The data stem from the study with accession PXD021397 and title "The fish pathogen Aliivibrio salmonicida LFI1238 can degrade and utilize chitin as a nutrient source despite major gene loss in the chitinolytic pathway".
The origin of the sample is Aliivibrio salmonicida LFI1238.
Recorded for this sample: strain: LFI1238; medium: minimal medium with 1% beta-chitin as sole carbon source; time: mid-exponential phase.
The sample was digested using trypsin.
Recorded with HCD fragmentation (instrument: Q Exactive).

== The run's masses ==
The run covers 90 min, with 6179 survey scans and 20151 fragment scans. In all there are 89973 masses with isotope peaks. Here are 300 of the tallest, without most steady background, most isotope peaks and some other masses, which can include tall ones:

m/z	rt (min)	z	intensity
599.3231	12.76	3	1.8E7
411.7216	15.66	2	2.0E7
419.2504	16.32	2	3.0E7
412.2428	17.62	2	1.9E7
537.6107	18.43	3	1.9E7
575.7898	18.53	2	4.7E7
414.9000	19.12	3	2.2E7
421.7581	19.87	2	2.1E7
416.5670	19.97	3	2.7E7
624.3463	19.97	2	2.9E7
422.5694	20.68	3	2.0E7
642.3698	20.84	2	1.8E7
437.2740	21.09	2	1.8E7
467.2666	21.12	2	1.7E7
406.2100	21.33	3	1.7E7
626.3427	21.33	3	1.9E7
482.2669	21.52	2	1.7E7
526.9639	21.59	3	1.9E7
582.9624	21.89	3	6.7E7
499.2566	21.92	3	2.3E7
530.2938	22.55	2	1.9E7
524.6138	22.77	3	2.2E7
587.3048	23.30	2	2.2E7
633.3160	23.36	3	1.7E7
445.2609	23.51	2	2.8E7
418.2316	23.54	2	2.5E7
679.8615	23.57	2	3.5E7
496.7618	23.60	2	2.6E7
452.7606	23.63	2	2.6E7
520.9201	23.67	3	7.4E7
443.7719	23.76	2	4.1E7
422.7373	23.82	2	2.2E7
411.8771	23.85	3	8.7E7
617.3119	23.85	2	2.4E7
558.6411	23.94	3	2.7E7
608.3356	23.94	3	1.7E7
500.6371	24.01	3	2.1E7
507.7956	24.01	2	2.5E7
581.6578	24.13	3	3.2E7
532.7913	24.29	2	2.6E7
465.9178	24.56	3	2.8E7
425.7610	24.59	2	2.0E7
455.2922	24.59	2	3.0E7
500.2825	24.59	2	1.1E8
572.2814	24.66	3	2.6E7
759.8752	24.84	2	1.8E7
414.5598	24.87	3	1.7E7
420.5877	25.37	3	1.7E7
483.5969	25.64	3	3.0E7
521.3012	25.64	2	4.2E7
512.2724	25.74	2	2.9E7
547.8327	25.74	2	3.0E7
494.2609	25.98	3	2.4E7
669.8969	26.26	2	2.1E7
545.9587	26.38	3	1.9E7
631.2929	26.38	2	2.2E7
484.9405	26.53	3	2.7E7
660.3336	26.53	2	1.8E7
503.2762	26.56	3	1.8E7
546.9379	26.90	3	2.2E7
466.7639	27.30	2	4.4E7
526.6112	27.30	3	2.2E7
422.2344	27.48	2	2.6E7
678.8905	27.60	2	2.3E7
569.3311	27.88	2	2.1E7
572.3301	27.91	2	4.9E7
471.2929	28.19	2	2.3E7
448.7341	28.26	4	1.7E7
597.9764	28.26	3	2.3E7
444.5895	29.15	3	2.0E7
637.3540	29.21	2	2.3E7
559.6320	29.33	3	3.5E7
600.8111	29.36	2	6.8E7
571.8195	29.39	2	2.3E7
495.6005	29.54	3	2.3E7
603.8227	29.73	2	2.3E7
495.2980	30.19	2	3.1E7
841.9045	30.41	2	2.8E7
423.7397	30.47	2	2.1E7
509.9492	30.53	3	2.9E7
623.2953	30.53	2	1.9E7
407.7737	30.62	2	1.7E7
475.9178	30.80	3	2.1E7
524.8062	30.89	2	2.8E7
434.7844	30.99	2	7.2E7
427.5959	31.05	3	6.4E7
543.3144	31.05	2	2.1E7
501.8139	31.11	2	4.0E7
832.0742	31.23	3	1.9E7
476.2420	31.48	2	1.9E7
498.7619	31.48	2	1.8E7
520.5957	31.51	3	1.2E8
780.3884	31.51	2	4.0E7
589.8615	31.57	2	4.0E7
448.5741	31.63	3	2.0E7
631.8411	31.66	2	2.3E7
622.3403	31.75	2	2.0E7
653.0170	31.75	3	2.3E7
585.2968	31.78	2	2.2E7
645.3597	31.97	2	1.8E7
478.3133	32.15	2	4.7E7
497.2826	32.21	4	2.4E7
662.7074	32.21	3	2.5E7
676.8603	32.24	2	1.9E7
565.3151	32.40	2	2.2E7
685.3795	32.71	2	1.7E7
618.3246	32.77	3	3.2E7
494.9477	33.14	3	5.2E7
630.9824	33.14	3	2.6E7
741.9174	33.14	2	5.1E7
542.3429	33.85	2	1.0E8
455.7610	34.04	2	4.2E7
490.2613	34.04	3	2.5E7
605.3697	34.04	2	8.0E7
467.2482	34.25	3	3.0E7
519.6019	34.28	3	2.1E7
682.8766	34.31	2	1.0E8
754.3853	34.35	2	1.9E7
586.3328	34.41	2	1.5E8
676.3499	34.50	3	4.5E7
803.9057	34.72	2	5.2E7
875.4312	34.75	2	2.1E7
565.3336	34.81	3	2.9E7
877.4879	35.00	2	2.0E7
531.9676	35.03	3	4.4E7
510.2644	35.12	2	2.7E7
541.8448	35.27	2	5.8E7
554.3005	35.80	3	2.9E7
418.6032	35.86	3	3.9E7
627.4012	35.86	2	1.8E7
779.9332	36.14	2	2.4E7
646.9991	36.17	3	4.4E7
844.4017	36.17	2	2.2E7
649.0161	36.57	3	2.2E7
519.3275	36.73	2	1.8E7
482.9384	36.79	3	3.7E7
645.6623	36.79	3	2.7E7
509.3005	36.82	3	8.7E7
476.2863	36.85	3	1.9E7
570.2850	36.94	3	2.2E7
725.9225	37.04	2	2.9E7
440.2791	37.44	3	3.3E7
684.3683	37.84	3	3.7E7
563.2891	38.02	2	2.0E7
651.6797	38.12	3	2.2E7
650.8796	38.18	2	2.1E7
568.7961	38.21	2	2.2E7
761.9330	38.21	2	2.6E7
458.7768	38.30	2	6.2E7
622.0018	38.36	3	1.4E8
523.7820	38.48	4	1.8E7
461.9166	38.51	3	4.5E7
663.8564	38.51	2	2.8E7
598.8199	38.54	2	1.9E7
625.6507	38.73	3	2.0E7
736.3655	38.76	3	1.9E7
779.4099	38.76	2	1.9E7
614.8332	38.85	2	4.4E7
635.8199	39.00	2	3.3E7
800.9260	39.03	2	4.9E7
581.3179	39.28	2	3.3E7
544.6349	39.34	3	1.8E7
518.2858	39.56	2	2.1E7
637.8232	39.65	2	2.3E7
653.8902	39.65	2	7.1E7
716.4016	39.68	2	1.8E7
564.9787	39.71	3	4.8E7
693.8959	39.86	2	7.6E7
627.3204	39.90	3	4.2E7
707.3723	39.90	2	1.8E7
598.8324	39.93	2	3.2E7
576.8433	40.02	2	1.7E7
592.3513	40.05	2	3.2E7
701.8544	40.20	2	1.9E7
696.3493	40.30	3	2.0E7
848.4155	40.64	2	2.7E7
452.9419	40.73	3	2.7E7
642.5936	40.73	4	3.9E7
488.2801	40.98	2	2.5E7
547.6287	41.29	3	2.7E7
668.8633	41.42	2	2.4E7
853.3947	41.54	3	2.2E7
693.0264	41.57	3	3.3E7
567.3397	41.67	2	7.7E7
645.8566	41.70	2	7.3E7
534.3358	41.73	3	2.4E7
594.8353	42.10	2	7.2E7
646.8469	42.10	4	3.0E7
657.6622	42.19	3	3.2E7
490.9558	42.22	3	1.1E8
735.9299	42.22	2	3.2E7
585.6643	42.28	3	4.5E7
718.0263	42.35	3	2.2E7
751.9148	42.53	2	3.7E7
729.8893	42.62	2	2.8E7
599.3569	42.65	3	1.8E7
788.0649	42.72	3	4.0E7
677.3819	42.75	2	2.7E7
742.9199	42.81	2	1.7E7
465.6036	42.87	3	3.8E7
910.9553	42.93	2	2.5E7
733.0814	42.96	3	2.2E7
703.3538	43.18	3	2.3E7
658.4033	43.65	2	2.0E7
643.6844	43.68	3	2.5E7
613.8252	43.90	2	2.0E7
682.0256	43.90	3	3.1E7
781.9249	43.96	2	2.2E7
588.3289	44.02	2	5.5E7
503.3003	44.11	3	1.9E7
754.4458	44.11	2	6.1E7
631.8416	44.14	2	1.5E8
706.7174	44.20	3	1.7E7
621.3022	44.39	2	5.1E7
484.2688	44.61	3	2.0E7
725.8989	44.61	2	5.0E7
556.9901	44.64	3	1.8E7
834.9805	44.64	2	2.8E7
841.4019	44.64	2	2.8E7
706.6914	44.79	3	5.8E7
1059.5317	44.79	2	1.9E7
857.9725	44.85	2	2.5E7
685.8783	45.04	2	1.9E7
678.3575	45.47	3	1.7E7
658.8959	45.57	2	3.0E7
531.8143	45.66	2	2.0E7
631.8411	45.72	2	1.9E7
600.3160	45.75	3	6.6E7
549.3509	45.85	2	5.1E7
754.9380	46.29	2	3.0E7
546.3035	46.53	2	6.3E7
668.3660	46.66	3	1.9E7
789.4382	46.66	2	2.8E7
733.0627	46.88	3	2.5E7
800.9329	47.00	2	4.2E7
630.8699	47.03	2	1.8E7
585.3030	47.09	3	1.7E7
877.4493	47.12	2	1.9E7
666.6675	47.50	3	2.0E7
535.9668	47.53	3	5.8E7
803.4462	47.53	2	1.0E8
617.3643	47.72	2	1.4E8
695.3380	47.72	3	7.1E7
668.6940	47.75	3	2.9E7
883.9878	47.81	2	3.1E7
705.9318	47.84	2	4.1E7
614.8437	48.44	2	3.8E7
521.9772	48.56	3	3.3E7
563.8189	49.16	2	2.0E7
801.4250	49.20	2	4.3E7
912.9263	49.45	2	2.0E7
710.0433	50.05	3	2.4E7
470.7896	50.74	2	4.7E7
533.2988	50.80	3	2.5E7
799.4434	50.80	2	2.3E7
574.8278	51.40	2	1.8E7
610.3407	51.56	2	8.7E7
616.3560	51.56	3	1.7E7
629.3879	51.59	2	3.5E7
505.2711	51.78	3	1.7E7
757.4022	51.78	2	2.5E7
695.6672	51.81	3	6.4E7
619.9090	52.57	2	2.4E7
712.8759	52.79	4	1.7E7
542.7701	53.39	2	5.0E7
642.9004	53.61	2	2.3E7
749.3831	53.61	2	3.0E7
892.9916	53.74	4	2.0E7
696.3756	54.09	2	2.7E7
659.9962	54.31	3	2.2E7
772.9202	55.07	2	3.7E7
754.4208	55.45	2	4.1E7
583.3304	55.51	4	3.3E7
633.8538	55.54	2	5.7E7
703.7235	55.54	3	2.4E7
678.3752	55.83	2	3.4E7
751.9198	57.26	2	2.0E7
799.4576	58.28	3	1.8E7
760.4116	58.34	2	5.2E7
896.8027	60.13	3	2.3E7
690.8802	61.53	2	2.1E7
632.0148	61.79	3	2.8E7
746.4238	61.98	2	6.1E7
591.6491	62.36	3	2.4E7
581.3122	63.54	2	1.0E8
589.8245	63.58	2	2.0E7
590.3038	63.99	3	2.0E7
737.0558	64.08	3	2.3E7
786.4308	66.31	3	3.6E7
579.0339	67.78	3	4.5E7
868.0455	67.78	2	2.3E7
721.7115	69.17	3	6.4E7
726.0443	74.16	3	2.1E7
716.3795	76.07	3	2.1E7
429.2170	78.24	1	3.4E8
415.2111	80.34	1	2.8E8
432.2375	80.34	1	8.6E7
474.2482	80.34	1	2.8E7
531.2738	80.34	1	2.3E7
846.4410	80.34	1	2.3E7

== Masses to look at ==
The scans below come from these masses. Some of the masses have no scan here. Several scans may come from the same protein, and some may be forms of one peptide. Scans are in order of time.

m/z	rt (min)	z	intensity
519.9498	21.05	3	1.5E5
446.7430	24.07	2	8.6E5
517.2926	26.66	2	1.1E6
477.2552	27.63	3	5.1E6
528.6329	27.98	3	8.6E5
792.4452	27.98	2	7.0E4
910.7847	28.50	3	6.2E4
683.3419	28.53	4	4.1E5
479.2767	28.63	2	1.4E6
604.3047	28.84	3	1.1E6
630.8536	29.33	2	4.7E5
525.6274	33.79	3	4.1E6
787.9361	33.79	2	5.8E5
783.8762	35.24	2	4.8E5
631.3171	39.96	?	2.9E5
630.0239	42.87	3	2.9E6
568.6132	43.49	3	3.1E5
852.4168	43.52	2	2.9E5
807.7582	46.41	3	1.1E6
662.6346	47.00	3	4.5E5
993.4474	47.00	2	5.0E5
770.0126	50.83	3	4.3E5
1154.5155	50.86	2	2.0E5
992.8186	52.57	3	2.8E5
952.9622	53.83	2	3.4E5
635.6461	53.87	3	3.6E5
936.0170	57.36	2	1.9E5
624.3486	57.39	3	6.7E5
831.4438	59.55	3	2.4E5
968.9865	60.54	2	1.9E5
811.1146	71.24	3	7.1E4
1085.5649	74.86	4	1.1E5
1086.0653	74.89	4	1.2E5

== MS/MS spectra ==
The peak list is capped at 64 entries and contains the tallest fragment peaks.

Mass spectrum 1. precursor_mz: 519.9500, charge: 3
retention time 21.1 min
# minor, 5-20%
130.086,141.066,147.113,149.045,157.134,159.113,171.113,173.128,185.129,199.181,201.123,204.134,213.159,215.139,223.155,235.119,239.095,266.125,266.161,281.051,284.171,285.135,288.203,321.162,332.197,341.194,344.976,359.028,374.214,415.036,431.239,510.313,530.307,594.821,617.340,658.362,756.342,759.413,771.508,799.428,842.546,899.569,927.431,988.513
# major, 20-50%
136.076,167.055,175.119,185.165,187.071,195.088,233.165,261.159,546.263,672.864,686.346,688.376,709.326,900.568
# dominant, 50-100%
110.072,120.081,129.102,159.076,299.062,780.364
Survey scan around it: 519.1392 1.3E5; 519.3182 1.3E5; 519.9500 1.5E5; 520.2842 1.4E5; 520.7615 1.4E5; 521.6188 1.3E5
Candidates, best first:
* KTNVDGALAASVFHK | confident
Source protein: Imidazole glycerol phosphate synthase subunit HisF (hisF, B6EJ93)
What each peak is:
imm H: 110.072
y1-H2O: 129.102
imm F: 120.081
b7: 686.346
y6: 688.376
y5: 617.340
y7: 759.413
y2: 284.171
b8: 799.428
y3: 431.239
y1: 147.113
y2-H2O: 266.161
y1-NH3: 130.086
y4: 530.307
Likely co-fragmented peptide: HGATVILLGR [z=2] - y1 175.119, b2 195.088, b3 266.125, y7 771.508, y8 842.546, y9 899.569

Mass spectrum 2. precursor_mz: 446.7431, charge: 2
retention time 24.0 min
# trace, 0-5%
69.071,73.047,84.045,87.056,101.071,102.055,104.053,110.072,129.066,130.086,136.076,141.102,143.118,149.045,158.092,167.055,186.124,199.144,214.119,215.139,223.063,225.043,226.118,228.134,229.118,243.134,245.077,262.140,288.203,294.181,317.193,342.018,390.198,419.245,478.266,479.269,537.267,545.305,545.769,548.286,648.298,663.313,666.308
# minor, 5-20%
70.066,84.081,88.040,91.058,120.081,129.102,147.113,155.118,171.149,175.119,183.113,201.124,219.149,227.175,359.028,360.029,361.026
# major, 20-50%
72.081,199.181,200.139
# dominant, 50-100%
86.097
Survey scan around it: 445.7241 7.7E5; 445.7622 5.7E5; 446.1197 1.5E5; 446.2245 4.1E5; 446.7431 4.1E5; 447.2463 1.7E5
Candidates, best first:
* ILEFGADK | confident
Source protein: Imidazole glycerol phosphate synthase subunit HisF (hisF, B6EJ93)
What each peak is:
imm L/I: 86.097
a2: 199.181
imm F: 120.081
imm D: 88.040
y1-H2O: 129.102
imm K-NH3: 84.081
b2: 227.175
y1: 147.113
y2: 262.140
y5: 537.267
y4: 390.198
y6: 666.308
imm E: 102.055
y1-NH3: 130.086
imm E-H2O: 84.045
y6-H2O: 648.298

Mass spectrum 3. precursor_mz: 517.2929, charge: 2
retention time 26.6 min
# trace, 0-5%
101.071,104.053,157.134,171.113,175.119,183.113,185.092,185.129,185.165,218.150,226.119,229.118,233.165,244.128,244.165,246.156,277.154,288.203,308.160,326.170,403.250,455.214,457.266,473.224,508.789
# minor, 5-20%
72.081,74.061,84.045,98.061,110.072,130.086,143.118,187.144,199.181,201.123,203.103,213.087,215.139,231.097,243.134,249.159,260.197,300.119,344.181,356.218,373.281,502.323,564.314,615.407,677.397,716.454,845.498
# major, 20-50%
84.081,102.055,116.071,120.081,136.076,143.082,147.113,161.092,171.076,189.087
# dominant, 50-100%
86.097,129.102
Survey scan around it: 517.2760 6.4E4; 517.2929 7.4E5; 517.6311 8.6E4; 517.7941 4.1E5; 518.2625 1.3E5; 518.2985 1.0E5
Candidates, best first:
* STETLELIK | confident
Source protein: Adenine phosphoribosyltransferase (apt, B6EJ41)
What each peak is:
imm L/I: 86.097
y1-H2O: 129.102
a2: 161.092
b2: 189.087
y1: 147.113
imm K-NH3: 84.081
b2-H2O: 171.076
imm E: 102.055
y1-NH3: 130.086
y6: 716.454
y2: 260.197
imm E-H2O: 84.045
y7: 845.498
imm T: 74.061
int ETL: 344.181
y3: 373.281
b3-H2O: 300.119
y4: 502.323
int LEL: 356.218
y5: 615.407
int TLEL: 457.266
int ETLE: 473.224
int ETL-H2O: 326.170

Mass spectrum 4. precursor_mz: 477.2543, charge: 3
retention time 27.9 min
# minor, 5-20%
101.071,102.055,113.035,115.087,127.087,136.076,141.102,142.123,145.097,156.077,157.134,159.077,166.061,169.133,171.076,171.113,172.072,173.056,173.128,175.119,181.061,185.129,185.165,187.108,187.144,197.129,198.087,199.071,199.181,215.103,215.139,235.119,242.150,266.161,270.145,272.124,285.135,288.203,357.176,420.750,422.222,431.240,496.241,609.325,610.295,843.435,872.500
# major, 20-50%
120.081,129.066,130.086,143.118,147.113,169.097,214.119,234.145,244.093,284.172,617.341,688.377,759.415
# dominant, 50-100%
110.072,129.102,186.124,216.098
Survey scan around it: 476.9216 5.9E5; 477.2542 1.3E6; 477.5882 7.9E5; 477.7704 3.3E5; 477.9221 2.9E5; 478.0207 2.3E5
Compared with scan 1, the neutral mass is about 128.09 Da lighter. Shared peaks include that scan's y1, y2, y3, y5, y6 and y7.
Candidates, best first:
* TNVDGALAASVFHK | confident
Source protein: Imidazole glycerol phosphate synthase subunit HisF (hisF, B6EJ93)
What each peak is:
y1-H2O: 129.102
b2: 216.098
imm H: 110.072
imm F: 120.081
y1: 147.113
y7: 759.415
int DGA: 244.093
y6: 688.377
y2: 284.172
y1-NH3: 130.086
y5: 617.341
y3: 431.240
y2-H2O: 266.161
b2-NH3: 199.071
int GAL: 242.150
y8: 872.500
b2-H2O: 198.087
int VDG: 272.124
int DGAL: 357.176

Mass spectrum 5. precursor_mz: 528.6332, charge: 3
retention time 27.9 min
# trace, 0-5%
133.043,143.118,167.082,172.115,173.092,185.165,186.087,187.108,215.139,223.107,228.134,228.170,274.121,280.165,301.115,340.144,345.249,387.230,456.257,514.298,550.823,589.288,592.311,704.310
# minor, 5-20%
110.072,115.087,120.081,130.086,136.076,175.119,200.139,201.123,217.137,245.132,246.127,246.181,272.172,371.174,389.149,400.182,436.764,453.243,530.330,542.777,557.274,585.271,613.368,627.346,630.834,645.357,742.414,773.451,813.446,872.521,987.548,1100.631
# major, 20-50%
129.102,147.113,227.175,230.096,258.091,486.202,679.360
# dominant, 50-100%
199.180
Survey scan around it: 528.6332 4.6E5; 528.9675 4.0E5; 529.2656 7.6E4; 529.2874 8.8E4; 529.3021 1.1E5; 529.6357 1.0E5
Candidates, best first:
* IIPC[Carbamidomethyl]LDVKDGQVVK | confident
Source protein: Imidazole glycerol phosphate synthase subunit HisF (hisF, B6EJ93)
What each peak is:
a2: 199.180
y12^2: 679.360
int PC[Carbamidomethyl]: 258.091
y1-H2O: 129.102
int PC[Carbamidomethyl]LD: 486.202
y1: 147.113
b2: 227.175
int PC[Carbamidomethyl]-CO: 230.096
y6: 645.357
y2: 246.181
y10: 1100.631
y7: 773.451
y8^2: 436.764
y1-NH3: 130.086
y11^2: 630.834
y5: 530.330
int PC[Carbamidomethyl]LDV: 585.271
y12^3: 453.243
y9: 987.548
int QV-CO: 200.139
int C[Carbamidomethyl]LD: 389.149
y8: 872.521
int IPC[Carbamidomethyl]: 371.174
y6-H2O: 627.346
int C[Carbamidomethyl]L-CO: 246.127
int DGQV: 400.182
int DGQ: 301.115
int QV: 228.134
y3: 345.249
y2-H2O: 228.170
int C[Carbamidomethyl]L: 274.121
imm C(cam): 133.043
int GQ: 186.087
y10^2: 550.823
y7^2: 387.230

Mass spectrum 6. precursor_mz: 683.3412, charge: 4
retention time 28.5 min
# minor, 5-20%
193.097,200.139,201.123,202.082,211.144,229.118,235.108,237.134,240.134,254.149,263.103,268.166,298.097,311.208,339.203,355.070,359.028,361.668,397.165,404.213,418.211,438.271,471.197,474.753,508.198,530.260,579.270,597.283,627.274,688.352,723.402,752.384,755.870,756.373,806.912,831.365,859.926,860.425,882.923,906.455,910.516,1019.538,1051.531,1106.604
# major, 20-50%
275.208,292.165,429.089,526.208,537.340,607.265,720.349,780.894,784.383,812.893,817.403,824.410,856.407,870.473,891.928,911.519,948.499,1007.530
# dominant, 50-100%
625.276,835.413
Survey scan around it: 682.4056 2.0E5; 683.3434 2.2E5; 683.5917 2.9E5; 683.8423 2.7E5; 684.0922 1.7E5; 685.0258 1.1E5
Candidates, best first:
* EVC[Carbamidomethyl]HVPLIASGGAGEM[Oxidation]VHFADVYKK | confident
Source protein: Imidazole glycerol phosphate synthase subunit HisF (hisF, B6EJ93)
What each peak is:
b5: 625.276
b7: 835.413
b5-H2O: 607.265
y16^2: 856.407
b4: 526.208
b7-H2O: 817.403
y4: 537.340
y8: 1007.530
y2: 275.208
b8: 948.499
y14^2: 784.383
y12^2: 720.349
y17^2: 891.928
int YK: 292.165
y7: 870.473
y16-CH4SO^2: 824.410
y3: 438.271
b4-H2O: 508.198
a2: 201.123
b6^2: 361.668
a5: 597.283
y6: 723.402
int SGG: 202.082
y17-CH4SO^2 M+1: 860.425
int VC[Carbamidomethyl]H: 397.165
y13^2 M+1: 756.373
y14-CH4SO^2: 752.384
y12-CH4SO^2: 688.352
int C[Carbamidomethyl]H: 298.097
y13^2: 755.870
b7^2: 418.211
y17-CH4SO^2: 859.926
int HV: 237.134
y17-H2O^2: 882.923
int PL: 211.144
b8^2: 474.753
y9: 1106.604
b9: 1019.538
int HFAD: 471.197
b2: 229.118

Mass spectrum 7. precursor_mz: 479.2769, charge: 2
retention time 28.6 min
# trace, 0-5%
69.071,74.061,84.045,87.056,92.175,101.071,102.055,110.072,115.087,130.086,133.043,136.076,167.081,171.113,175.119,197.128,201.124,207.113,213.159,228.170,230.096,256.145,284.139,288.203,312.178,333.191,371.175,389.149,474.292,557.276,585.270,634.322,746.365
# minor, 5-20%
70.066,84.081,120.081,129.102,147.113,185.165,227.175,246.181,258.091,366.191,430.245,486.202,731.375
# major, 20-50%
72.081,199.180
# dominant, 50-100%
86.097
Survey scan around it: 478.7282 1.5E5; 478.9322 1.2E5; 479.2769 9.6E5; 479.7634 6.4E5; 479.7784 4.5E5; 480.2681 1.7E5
Against scan 5, the neutral mass is about 626.34 Da lighter. Shared peaks include that scan's b2, y1 and y2. Shifted by that mass, divided by the ion's charge: that scan's y10 to 474.292 (y4 here), y12^2 to 366.191 (y6^2 here).
Candidates, best first:
* IIPC[Carbamidomethyl]LDVK | confident
Source protein: Imidazole glycerol phosphate synthase subunit HisF (hisF, B6EJ93)
What each peak is:
imm L/I: 86.097
a2: 199.180
imm V: 72.081
imm P: 70.066
y2: 246.181
int PC[Carbamidomethyl]LD: 486.202
y1-H2O: 129.102
y1: 147.113
y6^2: 366.191
b2: 227.175
int PC[Carbamidomethyl]: 258.091
y6: 731.375
imm K-NH3: 84.081
y1-NH3: 130.086
int C[Carbamidomethyl]LD: 389.149
int IPC[Carbamidomethyl]: 371.175
int PC[Carbamidomethyl]-CO: 230.096
y4: 474.292
y5: 634.322
y2-H2O: 228.170
int PC[Carbamidomethyl]LDV: 585.270
imm C(cam): 133.043

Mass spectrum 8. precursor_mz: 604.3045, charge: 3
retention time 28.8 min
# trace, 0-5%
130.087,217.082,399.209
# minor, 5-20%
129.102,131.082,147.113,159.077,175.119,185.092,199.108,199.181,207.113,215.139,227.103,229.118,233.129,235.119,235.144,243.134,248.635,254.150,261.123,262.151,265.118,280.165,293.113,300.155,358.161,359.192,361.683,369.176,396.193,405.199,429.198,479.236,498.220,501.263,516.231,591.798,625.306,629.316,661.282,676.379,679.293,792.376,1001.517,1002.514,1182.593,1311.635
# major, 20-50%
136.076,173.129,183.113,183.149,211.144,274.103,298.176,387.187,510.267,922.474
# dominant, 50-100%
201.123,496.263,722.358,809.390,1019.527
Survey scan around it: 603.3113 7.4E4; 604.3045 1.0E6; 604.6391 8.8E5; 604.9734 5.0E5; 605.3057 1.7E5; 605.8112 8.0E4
Candidates, best first: unidentified

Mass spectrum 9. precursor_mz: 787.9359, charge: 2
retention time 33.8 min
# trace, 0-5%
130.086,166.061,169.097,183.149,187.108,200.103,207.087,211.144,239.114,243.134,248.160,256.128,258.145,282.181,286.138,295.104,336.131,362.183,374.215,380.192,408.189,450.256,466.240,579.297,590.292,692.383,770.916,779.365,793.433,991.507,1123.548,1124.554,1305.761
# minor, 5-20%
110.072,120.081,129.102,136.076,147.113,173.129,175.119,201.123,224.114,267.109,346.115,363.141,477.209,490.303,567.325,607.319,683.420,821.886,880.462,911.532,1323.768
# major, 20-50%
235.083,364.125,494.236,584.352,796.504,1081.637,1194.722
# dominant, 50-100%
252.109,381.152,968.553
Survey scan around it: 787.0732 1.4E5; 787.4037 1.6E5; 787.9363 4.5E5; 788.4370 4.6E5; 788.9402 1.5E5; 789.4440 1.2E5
Candidates, best first:
* NHEIIGDIVPLAQR | confident
Source protein: Imidazole glycerol phosphate synthase subunit HisF (hisF, B6EJ93)
What each peak is:
b2: 252.109
b3: 381.152
y9: 968.553
b2-NH3: 235.083
y10: 1081.637
b4: 494.236
y5: 584.352
b3-NH3: 364.125
y11: 1194.722
y7: 796.504
y12: 1323.768
imm H: 110.072
b4-NH3: 477.209
b3-H2O: 363.141
y1: 175.119
y8: 911.532
y6: 683.420
y5-NH3: 567.325
int HE: 267.109
b5: 607.319
a2: 224.114
a4: 466.240
b7: 779.365
int PL-CO: 183.149
int PLA: 282.181
y3: 374.215
int HEI-H2O: 362.183
int AQ: 200.103
int HEI: 380.192
int PL: 211.144
b5-NH3: 590.292
int EI: 243.134
y12-H2O: 1305.761
int IGD: 286.138
int HE-CO: 239.114

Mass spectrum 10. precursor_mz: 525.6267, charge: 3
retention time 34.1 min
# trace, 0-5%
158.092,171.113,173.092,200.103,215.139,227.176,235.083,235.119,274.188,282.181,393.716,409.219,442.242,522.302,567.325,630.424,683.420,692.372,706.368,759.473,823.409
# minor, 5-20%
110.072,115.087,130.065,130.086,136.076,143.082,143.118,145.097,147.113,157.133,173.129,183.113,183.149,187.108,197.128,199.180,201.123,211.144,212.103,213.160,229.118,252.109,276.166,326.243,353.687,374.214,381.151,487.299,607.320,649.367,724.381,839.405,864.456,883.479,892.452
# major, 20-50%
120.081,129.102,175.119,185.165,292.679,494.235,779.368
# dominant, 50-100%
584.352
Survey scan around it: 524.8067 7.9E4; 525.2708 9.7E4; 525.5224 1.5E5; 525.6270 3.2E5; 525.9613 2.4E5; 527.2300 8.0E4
The same neutral mass as scan 9, at another charge and at about the same time. The peaks in common include that scan's b3, b4, b5, b7, y1, y3, y5 and y6.
Candidates, best first:
* NHEIIGDIVPLAQR | confident
Source protein: Imidazole glycerol phosphate synthase subunit HisF (hisF, B6EJ93)
What each peak is:
y5: 584.352
int IV-CO: 185.165
b7: 779.368
y1: 175.119
y5^2: 292.679
b4: 494.235
y3: 374.214
b3: 381.151
b2: 252.109
b8: 892.452
int DI-CO: 201.123
y4: 487.299
imm H: 110.072
int PL-CO: 183.149
int IV: 213.160
b5: 607.320
int IG-CO: 143.118
int PL: 211.144
int VP: 197.128
int II-CO: 199.180
int DI: 229.118
a8: 864.456
int AQ: 200.103
y5-NH3: 567.325
y6: 683.420
int PLA: 282.181
int IG: 171.113
int II: 227.176
b2-NH3: 235.083
y1-NH3: 158.092
b13-NH3^2: 692.372

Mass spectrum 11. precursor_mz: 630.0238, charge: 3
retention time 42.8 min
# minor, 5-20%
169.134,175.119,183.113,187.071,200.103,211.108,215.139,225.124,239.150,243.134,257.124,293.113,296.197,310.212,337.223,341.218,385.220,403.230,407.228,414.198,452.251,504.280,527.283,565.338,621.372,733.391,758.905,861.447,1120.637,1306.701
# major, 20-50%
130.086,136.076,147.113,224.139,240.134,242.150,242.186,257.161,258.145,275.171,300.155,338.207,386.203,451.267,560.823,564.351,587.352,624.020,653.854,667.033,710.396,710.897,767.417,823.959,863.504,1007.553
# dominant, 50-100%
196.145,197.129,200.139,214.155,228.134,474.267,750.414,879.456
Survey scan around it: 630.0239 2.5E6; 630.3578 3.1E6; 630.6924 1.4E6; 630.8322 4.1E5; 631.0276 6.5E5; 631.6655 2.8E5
Candidates, best first:
* QIINIGELKEYLAQQK | confident
Source protein: Imidazole glycerol phosphate synthase subunit HisF (hisF, B6EJ93)
What each peak is:
a2: 214.155
int IN: 228.134
y6: 750.414
y7: 879.456
y4: 474.267
int IN-CO: 200.139
y11^2: 653.854
y2-NH3: 258.145
b2-H2O: 224.139
y13^2: 767.417
y5: 587.352
y14^2: 823.959
y8: 1007.553
y2: 275.171
parent-H2O^3: 624.020
y2-H2O: 257.161
b4-H2O: 451.267
y9^2: 560.823
y3-NH3: 386.203
y1: 147.113
imm Y: 136.076
b2: 242.150
y12^2 M+1: 710.897
y12^2: 710.396
b5-H2O: 564.351
b3-NH3: 338.207
int IGE: 300.155
int LK: 242.186
y1-NH3: 130.086
b8-H2O: 863.504
y3-H2O: 385.220
y11: 1306.701
y8^2: 504.280
y9: 1120.637
int EL-CO: 215.139
int NIGE: 414.198
b3-H2O: 337.223
y3: 403.230
int GE: 187.071
y6-NH3: 733.391
y13-NH3^2: 758.905
b6-H2O: 621.372
int AQ: 200.103
y7-H2O: 861.447
b4-NH3: 452.251
int IIN: 341.218
b5-NH3: 565.338
int EL: 243.134
b2-NH3: 225.124
int QQ: 257.124
int EY: 293.113

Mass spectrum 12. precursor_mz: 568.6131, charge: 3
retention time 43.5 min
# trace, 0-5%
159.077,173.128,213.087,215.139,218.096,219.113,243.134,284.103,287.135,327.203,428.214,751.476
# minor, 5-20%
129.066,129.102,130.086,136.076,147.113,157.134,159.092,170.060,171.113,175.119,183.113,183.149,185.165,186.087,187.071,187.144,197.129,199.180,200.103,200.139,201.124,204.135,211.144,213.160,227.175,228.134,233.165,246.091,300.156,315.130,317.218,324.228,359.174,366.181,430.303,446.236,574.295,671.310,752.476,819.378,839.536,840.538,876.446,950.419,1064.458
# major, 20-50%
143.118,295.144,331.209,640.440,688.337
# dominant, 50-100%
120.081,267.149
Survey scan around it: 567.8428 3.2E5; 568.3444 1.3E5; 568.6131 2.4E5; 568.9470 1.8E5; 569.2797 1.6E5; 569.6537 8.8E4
Candidates, best first:
* GAGEIVLNMMNQDGVR | confident
Source protein: Imidazole glycerol phosphate synthase subunit HisF (hisF, B6EJ93)
What each peak is:
y6: 688.337
y3: 331.209
y1: 175.119
y7: 819.378
int GEI: 300.156
b4: 315.130
y4: 446.236
y5: 574.295
b2: 129.066
y6-NH3: 671.310
y8: 950.419
b3: 186.087
y9: 1064.458
int LNM: 359.174
int VLN: 327.203
b5: 428.214
a4: 287.135

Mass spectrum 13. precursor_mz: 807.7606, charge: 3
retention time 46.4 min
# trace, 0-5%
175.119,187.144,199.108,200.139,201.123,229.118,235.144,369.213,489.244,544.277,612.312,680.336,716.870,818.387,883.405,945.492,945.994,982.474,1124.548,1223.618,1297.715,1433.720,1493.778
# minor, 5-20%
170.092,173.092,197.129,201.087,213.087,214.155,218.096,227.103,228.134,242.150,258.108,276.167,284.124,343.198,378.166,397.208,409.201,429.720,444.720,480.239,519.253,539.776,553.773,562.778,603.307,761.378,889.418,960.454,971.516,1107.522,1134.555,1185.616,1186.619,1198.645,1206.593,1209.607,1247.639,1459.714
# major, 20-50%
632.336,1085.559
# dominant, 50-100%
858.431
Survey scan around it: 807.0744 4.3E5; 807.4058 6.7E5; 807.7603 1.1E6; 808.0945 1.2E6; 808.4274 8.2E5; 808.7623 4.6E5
Candidates, best first:
* QLGGDVQHAAFVINLPEIGGETR | confident
Source protein: Adenine phosphoribosyltransferase (apt, B6EJ41)
What each peak is:
y8: 858.431
y10: 1085.559
y6: 632.336
b11-H2O^2: 553.773
b11-NH3: 1107.522
b10-H2O^2: 480.239
b10-NH3: 960.454
y5: 519.253
y8^2: 429.720
a2: 214.155
int PE: 227.103
y2: 276.167
b12-NH3: 1206.593
int VQ: 228.134
y11: 1198.645
b9-H2O^2: 444.720
y9: 971.516
y7: 761.378
b12-H2O^2: 603.307
b9-NH3: 889.418
b11^2: 562.778
b8-H2O^2: 409.201
int PEIG: 397.208
b2: 242.150
int PE-CO: 199.108
y1: 175.119
b12: 1223.618
b14-H2O^2: 716.870
b12^2: 612.312
int VQ-CO: 200.139
b8-NH3: 818.387
b11: 1124.548
b14-NH3: 1433.720
b10^2: 489.244
b7-H2O: 680.336
y12: 1297.715

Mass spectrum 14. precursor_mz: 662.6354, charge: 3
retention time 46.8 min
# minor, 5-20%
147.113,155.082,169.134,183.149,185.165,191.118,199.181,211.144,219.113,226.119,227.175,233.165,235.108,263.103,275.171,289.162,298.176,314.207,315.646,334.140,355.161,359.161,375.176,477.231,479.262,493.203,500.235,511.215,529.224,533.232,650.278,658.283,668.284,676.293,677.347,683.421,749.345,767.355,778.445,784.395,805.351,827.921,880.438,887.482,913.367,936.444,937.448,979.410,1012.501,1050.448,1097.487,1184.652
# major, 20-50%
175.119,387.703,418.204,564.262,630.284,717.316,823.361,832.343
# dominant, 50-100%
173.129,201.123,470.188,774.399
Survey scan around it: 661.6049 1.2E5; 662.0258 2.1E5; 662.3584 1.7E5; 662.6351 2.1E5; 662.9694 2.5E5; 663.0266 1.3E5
Candidates, best first:
* FPGTGTDFIAFDSPDENR | confident
Source protein: 2',3'-cyclic-nucleotide 2'-phosphodiesterase/3'-nucleotidase (cpdB, B6ELP1)
What each peak is:
y6: 717.316
y5: 630.284
y7: 832.343
y3: 418.204
b8: 823.361
y1: 175.119
y2: 289.162
b7: 676.293
y5^2: 315.646
y8: 979.410
y4: 533.232
y9: 1050.448
b8-H2O: 805.351
int PGTGTD: 529.224
int TDFI: 477.231
y6^2: 359.161
b9 M+1: 937.448
b9: 936.444
b7-H2O: 658.283
int AFD: 334.140
int FIAF: 479.262

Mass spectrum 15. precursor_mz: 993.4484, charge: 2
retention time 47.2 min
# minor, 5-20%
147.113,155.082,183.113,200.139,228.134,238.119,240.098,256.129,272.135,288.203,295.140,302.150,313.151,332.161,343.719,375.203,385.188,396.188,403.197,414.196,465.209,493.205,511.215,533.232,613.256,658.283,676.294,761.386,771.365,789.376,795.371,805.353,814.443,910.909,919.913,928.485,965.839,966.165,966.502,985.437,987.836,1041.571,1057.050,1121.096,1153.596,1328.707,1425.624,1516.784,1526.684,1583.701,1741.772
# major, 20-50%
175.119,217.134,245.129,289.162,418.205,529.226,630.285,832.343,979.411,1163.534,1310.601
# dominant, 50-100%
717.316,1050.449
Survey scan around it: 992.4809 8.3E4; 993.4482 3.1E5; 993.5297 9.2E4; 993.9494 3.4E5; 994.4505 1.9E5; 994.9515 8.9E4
Same neutral mass as scan 14, at another charge and at about the same time. The peaks in common include scan 14's y2, y3, y4, y5, y6, y7, y8 and y9.
Candidates, best first:
* FPGTGTDFIAFDSPDENR | confident
Source protein: 2',3'-cyclic-nucleotide 2'-phosphodiesterase/3'-nucleotidase (cpdB, B6ELP1)
What each peak is:
y6: 717.316
y9: 1050.449
y3: 418.205
y11: 1310.601
a2: 217.134
y8: 979.411
y10: 1163.534
y5: 630.285
y2: 289.162
y7: 832.343
int PGTGTD: 529.226
y1: 175.119
b2: 245.129
b7: 676.294
y17^2: 919.913
y14: 1583.701
y12: 1425.624
int PGT: 256.129
b7-H2O: 658.283
y16: 1741.772
int PG: 155.082
b3: 302.150
int PGT-H2O: 238.119
int PGTG: 313.151
y13: 1526.684
y2-NH3: 272.135
y5-NH3: 613.256
y17-H2O^2: 910.909
b4: 403.197
a4: 375.203
int PGTGT: 414.196
b8-H2O: 805.353
y4: 533.232
b4-H2O: 385.188

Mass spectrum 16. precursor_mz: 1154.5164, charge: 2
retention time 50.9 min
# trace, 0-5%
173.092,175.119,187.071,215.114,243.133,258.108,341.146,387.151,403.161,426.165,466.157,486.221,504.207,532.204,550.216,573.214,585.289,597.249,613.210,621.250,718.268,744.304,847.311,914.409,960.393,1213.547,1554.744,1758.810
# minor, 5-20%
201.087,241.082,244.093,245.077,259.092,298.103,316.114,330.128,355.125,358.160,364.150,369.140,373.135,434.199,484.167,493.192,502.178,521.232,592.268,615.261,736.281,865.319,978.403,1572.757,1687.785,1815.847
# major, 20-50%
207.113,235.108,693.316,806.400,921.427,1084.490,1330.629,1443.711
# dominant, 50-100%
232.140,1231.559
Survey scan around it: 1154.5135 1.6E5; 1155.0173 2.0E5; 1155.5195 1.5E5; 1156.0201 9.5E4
Candidates, best first:
* YAEEGADELVFYDITASSDGR | confident
Source protein: Imidazole glycerol phosphate synthase subunit HisF (hisF, B6EJ93)
What each peak is:
y11: 1231.559
y2: 232.140
y12: 1330.629
y10: 1084.490
y8: 806.400
y7: 693.316
y9: 921.427
b2: 235.108
a2: 207.113
y13: 1443.711
y6: 592.268
y15: 1687.785
y5: 521.232
y14: 1572.757
b3: 364.150
int EE: 259.092
y17: 1815.847
int DE: 245.077
int AE: 201.087
int EEG: 316.114
int EGAD: 373.135
y4: 434.199
int GAD: 244.093
int EE-H2O: 241.082
b8: 865.319
int DEL: 358.160
b7: 736.281
b4: 493.192
int AEE: 330.128
int EEG-H2O: 298.103
b9: 978.403
y1: 175.119
int FYD: 426.165
y16: 1758.810
y11-H2O: 1213.547
int EL: 243.133
y14-H2O: 1554.744
int EG: 187.071
y2-NH3: 215.114
b5: 550.216
b8-H2O: 847.311
b6: 621.250
int EGA: 258.108
b5-H2O: 532.204
int AEEG: 387.151
y5-NH3: 504.207
int TA: 173.092
b9-H2O: 960.393
b7-H2O: 718.268

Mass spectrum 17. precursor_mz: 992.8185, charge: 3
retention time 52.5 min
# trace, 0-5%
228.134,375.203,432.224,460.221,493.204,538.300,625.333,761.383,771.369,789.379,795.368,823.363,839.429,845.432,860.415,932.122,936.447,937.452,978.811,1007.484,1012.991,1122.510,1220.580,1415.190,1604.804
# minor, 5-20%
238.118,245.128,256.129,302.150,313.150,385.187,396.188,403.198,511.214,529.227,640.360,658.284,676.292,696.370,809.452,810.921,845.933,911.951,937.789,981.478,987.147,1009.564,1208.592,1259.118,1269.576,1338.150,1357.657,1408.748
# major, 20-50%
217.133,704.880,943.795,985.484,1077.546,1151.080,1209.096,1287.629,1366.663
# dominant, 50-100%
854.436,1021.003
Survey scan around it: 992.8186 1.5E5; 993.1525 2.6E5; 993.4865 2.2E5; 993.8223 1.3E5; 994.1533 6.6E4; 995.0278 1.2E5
Against scan 14, the neutral mass is about 990.55 Da heavier. The peaks in common include scan 14's b7, b8 and b9. Shifted by that mass, divided by the ion's charge: that scan's y3 to 1408.748 (y12 here), y5^2 to 810.921 (y14^2 here), y6^2 to 854.436 (y15^2 here).
Candidates, best first:
* FPGTGTDFIAFDSPDENRTVLASYISR | confident
Source protein: 2',3'-cyclic-nucleotide 2'-phosphodiesterase/3'-nucleotidase (cpdB, B6ELP1)
What each peak is:
y15^2: 854.436
y18^2: 1021.003
y20^2: 1151.080
y12^2: 704.880
y19^2: 1077.546
y21^2 M+1: 1209.096
y26^3: 943.795
y25^2: 1366.663
y17^2: 985.484
a2: 217.133
y23^2: 1287.629
parent-NH3^3: 987.147
y21^2: 1208.592
y11^2: 640.360
y16^2: 911.951
int PGTGTD: 529.227
b2: 245.128
b7: 676.292
int PGT: 256.129
b3: 302.150
y14^2: 810.921
y22^2: 1259.118
y24^2: 1338.150
b7-H2O: 658.284
y7: 809.452
int PGT-H2O: 238.118
b12: 1269.576
y6: 696.370
b4: 403.198
y12: 1408.748
y25-H2O^2: 1357.657
int PGTG: 313.150
y15-H2O^2 M+1: 845.933
b4-H2O: 385.187
y9: 1009.564
a4: 375.203
a5: 432.224
a8: 795.368
y15-H2O^2: 845.432
y5: 625.333
b5: 460.221
b9 M+1: 937.452
b9: 936.447
y4: 538.300
b10: 1007.484
y26^2: 1415.190
b8: 823.363

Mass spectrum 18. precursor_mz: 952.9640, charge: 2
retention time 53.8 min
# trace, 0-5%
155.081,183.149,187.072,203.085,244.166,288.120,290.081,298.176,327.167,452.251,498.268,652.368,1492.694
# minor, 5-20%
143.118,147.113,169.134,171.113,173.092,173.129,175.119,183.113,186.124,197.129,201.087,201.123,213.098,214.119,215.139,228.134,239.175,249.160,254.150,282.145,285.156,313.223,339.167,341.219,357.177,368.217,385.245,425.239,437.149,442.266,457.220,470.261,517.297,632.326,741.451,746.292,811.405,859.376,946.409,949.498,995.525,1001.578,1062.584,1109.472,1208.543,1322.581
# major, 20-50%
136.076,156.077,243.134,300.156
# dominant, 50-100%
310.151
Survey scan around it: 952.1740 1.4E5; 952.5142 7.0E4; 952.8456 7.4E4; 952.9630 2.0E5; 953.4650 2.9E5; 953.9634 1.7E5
Candidates, best first:
* LEGLGLNVYSIC[Carbamidomethyl]EFPGH | confident
Source protein: Adenine phosphoribosyltransferase (apt, B6EJ41)
What each peak is:
y3: 310.151
y1: 156.077
b3: 300.156
b2: 243.134
imm Y: 136.076
y2: 213.098
y4: 457.220
y9: 1109.472
a2: 215.139
int LN: 228.134
y6: 746.292
int GL: 171.113
y8: 946.409
int GL-CO: 143.118
int C[Carbamidomethyl]EF: 437.149
y11: 1322.581
b3-H2O: 282.145
int GLN: 285.156
b5: 470.261
int NV: 214.119
int SI: 201.123
y10: 1208.543
a5: 442.266
int EGLG: 357.177
int SI-H2O: 183.113
int GLGL: 341.219
int NV-CO: 186.124
y7: 859.376
int SI-CO: 173.129
int C[Carbamidomethyl]E: 290.081
b5-H2O: 452.251
int EG: 187.072
int PG: 155.081
y13: 1492.694

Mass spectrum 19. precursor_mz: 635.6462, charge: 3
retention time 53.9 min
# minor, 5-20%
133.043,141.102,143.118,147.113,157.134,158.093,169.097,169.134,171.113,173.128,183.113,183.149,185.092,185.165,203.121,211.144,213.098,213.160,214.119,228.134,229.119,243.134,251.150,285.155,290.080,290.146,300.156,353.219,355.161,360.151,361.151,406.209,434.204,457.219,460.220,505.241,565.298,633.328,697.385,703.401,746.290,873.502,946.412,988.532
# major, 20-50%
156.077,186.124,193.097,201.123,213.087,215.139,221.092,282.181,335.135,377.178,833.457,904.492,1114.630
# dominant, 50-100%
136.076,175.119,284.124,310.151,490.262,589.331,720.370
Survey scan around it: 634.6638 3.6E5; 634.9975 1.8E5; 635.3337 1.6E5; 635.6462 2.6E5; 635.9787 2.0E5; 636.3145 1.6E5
Same neutral mass as scan 18, in a different charge state and at about the same time. Recurring here: scan 18's b2, b3, y1, y2, y3, y4, y6 and y8.
Candidates, best first:
* LEGLGLNVYSIC[Carbamidomethyl]EFPGH | confident
Source protein: Adenine phosphoribosyltransferase (apt, B6EJ41)
What each peak is:
y3: 310.151
imm Y: 136.076
y1: 156.077
a2: 215.139
y4: 457.219
y6: 746.290
b2: 243.134
y2: 213.098
b3: 300.156
int GLG: 228.134
imm C(cam): 133.043
int GLN: 285.155
int SIC[Carbamidomethyl]: 361.151
y8: 946.412
b7: 697.385

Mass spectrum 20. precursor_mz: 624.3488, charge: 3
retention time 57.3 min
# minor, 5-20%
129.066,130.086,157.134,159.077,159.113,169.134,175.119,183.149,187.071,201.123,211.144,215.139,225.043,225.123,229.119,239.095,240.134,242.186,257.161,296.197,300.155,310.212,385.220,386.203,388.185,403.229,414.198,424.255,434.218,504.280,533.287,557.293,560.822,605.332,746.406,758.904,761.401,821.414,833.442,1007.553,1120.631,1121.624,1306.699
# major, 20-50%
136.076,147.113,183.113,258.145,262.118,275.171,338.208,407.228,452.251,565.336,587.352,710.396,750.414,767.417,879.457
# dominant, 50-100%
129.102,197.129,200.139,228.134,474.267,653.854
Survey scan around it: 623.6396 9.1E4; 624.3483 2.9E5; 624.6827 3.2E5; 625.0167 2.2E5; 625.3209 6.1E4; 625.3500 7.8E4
Relative to scan 11, the neutral mass is about 17.03 Da lighter. Recurring here: that scan's y8, y8^2, y9, y9^2, y11, y11^2, y12^2 and y13^2. Moved by the same mass: that scan's b2 to 225.123.
Candidates, best first:
* [Gln->pyro-Glu]-QIINIGELKEYLAQQK | confident
Source protein: Imidazole glycerol phosphate synthase subunit HisF (hisF, B6EJ93)
What each peak is:
int IN: 228.134
y1-H2O: 129.102
y11^2: 653.854
a2: 197.129
y4: 474.267
int IN-CO: 200.139
y7: 879.457
imm Y: 136.076
y13^2: 767.417
b3: 338.208
y2-NH3: 258.145
y6: 750.414
y5: 587.352
b5: 565.336
b4: 452.251
y1: 147.113
y12^2: 710.396
y2: 275.171
y2-H2O: 257.161
y3-NH3: 386.203
y13-NH3^2: 758.904
y3-H2O: 385.220
int IGE: 300.155
int LK: 242.186
y8: 1007.553
y9^2: 560.822
a3: 310.212
int GE: 187.071
y8^2: 504.280
y11: 1306.699
y1-NH3: 130.086
y3: 403.229
b2: 225.123
b10: 1121.624
y9: 1120.631
int NIGE: 414.198
a4: 424.255
b6-NH3: 605.332
int GE-CO: 159.077

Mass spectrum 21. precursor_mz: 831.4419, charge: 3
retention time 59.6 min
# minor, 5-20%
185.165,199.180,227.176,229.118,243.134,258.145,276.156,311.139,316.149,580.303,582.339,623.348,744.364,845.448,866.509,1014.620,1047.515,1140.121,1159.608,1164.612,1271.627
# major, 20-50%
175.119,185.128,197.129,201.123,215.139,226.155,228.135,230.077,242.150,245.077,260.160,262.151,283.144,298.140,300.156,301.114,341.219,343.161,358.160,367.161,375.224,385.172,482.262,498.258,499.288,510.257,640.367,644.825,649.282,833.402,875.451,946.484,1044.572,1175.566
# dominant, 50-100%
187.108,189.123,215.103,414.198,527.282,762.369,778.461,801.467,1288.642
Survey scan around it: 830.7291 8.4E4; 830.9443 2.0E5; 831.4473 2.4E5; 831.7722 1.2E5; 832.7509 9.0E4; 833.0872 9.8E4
Candidates, best first:
* DVTSLMEDPKAYQATIQLLVEK | fairly confident
Source protein: Adenine phosphoribosyltransferase (apt, B6EJ41)
What each peak is:
a2: 187.108
b2: 215.103
y14^2: 801.467
b4-H2O: 385.172
b3-H2O: 298.140
y3: 375.224
b5-H2O: 498.258
b3: 316.149
y2-H2O: 258.145
y2: 276.156
y9: 1014.620

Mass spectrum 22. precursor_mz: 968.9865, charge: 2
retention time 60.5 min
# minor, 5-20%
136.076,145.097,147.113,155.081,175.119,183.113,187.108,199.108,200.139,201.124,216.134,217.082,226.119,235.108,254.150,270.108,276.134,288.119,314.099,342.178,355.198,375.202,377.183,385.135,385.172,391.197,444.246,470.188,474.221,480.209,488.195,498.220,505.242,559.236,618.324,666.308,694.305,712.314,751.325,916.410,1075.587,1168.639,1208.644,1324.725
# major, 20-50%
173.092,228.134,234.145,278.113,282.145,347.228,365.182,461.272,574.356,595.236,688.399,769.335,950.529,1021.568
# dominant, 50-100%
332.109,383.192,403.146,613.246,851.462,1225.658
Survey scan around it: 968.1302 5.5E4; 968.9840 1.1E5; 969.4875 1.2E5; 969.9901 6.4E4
Candidates, best first:
* [Gln->pyro-Glu]-QVATDDVGFAVYNINLSK | confident
Source protein: 2',3'-cyclic-nucleotide 2'-phosphodiesterase/3'-nucleotidase (cpdB, B6ELP1)
What each peak is:
int TDD: 332.109
int ATDD: 403.146
y11: 1225.658
y7: 851.462
b4: 383.192
b6: 613.246
y4: 461.272
y2: 234.145
y9: 1021.568
b4-H2O: 365.182
b6-H2O: 595.236
b3: 282.145
y6: 688.399
y8: 950.529
b8: 769.335
int NI: 228.134
int YN: 278.113
int AT: 173.092
y5: 574.356
y3: 347.228
b5: 498.220
b5-H2O: 480.209
b7: 712.314
y1: 147.113
int ATD-H2O: 270.108
int TD: 217.082
imm Y: 136.076
int AT-CO: 145.097
int AT-H2O: 155.081
y10: 1168.639
int TDD-H2O: 314.099
int NI-CO: 200.139
b8-H2O: 751.325
a3: 254.150
a2: 183.113
int GFA: 276.134
b7-H2O: 694.305
int NIN: 342.178
int YNIN: 505.242
y12: 1324.725
y2-H2O: 216.134
int LS: 201.124
y4-NH3: 444.246
int VGFA: 375.202
int VYN: 377.183
int YNI: 391.197
b9: 916.410
int ATD: 288.119
a4: 355.198

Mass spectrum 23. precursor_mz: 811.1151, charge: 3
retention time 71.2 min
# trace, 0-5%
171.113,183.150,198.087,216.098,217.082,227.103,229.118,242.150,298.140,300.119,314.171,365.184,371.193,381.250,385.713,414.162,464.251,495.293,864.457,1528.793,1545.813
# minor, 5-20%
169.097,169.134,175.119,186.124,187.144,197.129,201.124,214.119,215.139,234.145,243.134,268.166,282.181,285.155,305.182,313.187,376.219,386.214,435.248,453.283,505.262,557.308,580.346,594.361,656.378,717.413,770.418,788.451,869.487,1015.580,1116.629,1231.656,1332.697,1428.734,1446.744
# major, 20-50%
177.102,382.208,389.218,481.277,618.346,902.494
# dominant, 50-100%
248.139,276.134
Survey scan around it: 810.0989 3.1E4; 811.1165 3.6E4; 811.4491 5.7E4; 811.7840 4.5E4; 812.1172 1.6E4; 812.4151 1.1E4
Candidates, best first: unassigned

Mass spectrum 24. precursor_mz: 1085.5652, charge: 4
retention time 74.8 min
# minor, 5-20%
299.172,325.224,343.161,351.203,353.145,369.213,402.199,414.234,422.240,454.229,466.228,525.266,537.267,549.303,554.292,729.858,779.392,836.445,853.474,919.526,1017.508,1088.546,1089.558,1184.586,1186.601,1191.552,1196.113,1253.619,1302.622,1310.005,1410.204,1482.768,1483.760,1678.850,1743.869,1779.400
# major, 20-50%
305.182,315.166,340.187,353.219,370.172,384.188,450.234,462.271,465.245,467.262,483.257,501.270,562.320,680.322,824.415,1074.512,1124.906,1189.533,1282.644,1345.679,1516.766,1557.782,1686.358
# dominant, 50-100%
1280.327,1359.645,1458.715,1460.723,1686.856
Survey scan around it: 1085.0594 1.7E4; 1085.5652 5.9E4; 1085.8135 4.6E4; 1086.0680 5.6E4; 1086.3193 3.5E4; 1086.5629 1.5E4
Candidates, best first:
* VSINSPALANPELITELADKFGVQ[Deamidated]C[Carbamidomethyl]IVVGIDSYFDKETGK | leaning
Source protein: Imidazole glycerol phosphate synthase subunit HisF (hisF, B6EJ93), if the peptide is right
What each peak is:
y12: 1359.645
y30^2: 1686.856
y35^3: 1280.327
y26^2: 1460.723
y13: 1458.715
y10: 1189.533
y5: 562.320
int SIN: 315.166
int PALA: 353.219
y9: 1074.512
int PALAN: 467.262
y14: 1557.782
b5-H2O: 483.257
int NSPA: 370.172
y24^2: 1345.679
y7: 824.415
int PEL: 340.187
b5: 501.270
y30^3: 1124.906
y3: 305.182
y12^2: 680.322
int SPAL: 369.213
y31^2: 1743.869
int NPEL: 454.229
y32^3: 1186.601
y11: 1302.622
int LAN: 299.172
y13^2: 729.858
b4: 414.234
b9-NH3: 836.445
y22^2: 1253.619
int SINS: 402.199
y21^2: 1196.113
y14^2: 779.392
y25^2: 1410.204
y32^2: 1779.400
b9: 853.474

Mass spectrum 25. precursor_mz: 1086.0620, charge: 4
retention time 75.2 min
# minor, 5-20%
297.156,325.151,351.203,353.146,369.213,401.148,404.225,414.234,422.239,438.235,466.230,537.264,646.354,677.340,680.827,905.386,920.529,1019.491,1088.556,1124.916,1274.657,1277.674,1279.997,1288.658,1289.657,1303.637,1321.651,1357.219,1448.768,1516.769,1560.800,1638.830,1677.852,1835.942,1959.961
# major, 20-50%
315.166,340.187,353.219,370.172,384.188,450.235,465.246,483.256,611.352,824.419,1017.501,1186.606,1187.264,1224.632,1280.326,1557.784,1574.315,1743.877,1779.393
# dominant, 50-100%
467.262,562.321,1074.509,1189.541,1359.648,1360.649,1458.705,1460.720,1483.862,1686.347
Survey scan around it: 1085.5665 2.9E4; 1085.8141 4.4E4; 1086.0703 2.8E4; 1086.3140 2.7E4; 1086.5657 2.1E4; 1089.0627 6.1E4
Candidates, best first:
* VSINSPALAN[Deamidated]PELITELADKFGVQC[Carbamidomethyl]IVVGIDSYFDKETGK via the M+2 peak | leaning
* VSINSPALANPELITELADKFGVQ[Deamidated]C[Carbamidomethyl]IVVGIDSYFDKETGK via the M+2 peak | doubtful
* VSINSPALANPELITELADKFGVQC[Carbamidomethyl]IVVGIDSYFDKETGK via the M+3 peak | doubtful
Source protein: Imidazole glycerol phosphate synthase subunit HisF (hisF, B6EJ93)
What each peak is (first sequence):
y12 M+1: 1360.649
y12: 1359.648
y13: 1458.705
y10: 1189.541
y5: 562.321
y9: 1074.509
y30^2: 1686.347
int SIN: 315.166
y35^3: 1280.326
y14: 1557.784
int PALA: 353.219
int NSPA: 370.172
y31^2: 1743.877
int PEL: 340.187
y32^2: 1779.393
y32^3: 1186.606
y7: 824.419
b5-H2O: 483.256
int SPAL: 369.213
int SIN-H2O: 297.156
y6: 677.340
y30-NH3^2: 1677.852
b4: 414.234
y27^2: 1516.769
b13-H2O: 1289.657
y33^2: 1835.942
y23^2: 1288.658

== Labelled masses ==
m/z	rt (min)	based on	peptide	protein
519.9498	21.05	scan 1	KTNVDGALAASVFHK	hisF
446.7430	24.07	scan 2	ILEFGADK	hisF
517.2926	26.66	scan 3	STETLELIK	apt
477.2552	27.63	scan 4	TNVDGALAASVFHK	hisF
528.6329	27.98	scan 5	IIPC[Carbamidomethyl]LDVKDGQVVK	hisF
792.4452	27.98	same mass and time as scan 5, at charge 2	IIPC[Carbamidomethyl]LDVKDGQVVK	hisF
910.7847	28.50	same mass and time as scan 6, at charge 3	EVC[Carbamidomethyl]HVPLIASGGAGEM[Oxidation]VHFADVYKK	hisF
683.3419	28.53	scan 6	EVC[Carbamidomethyl]HVPLIASGGAGEM[Oxidation]VHFADVYKK	hisF
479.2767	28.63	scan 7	IIPC[Carbamidomethyl]LDVK	hisF
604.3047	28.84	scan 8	unlabelled	-
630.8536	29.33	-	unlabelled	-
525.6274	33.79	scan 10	NHEIIGDIVPLAQR	hisF
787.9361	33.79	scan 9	NHEIIGDIVPLAQR	hisF
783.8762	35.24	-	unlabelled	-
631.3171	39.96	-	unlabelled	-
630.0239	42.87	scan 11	QIINIGELKEYLAQQK	hisF
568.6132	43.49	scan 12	GAGEIVLNMMNQDGVR	hisF
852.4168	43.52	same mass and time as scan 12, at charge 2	GAGEIVLNMMNQDGVR	hisF
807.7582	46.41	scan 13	QLGGDVQHAAFVINLPEIGGETR	apt
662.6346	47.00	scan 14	FPGTGTDFIAFDSPDENR	cpdB
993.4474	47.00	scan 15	FPGTGTDFIAFDSPDENR	cpdB
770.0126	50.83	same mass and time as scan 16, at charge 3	YAEEGADELVFYDITASSDGR	hisF
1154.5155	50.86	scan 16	YAEEGADELVFYDITASSDGR	hisF
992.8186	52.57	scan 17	FPGTGTDFIAFDSPDENRTVLASYISR	cpdB
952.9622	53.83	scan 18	LEGLGLNVYSIC[Carbamidomethyl]EFPGH	apt
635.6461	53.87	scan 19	LEGLGLNVYSIC[Carbamidomethyl]EFPGH	apt
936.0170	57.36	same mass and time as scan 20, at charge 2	[Gln->pyro-Glu]-QIINIGELKEYLAQQK	hisF
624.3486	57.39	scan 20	[Gln->pyro-Glu]-QIINIGELKEYLAQQK	hisF
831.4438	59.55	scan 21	DVTSLMEDPKAYQATIQLLVEK	apt
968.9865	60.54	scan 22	[Gln->pyro-Glu]-QVATDDVGFAVYNINLSK	cpdB
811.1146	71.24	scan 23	unlabelled	-
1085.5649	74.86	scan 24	VSINSPALANPELITELADKFGVQ[Deamidated]C[Carbamidomethyl]IVVGIDSYFDKETGK (uncertain)	hisF, if the peptide is right
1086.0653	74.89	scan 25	VSINSPALAN[Deamidated]PELITELADKFGVQC[Carbamidomethyl]IVVGIDSYFDKETGK via the M+2 peak (uncertain)	hisF

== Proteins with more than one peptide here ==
- Scans 1, 2, 4, 5, 6, 7, 9, 10, 11, 12, 16, 20 and 25: 11 peptides of Imidazole glycerol phosphate synthase subunit HisF (hisF, B6EJ93). These scans cover residues 6-19, 25-59, 92-139, 170-185 and 198-252 of its 257 residues. Scan 24 may belong here too.
- Scans 3, 13, 18, 19 and 21: 4 peptides of Adenine phosphoribosyltransferase (apt, B6EJ41). These scans cover residues 2-10, 28-49 and 142-181 of its 181 residues.
- Scans 14, 15, 17 and 22: 3 peptides of 2',3'-cyclic-nucleotide 2'-phosphodiesterase/3'-nucleotidase (cpdB, B6ELP1). These scans cover residues 564-590 and 643-660 of its 660 residues.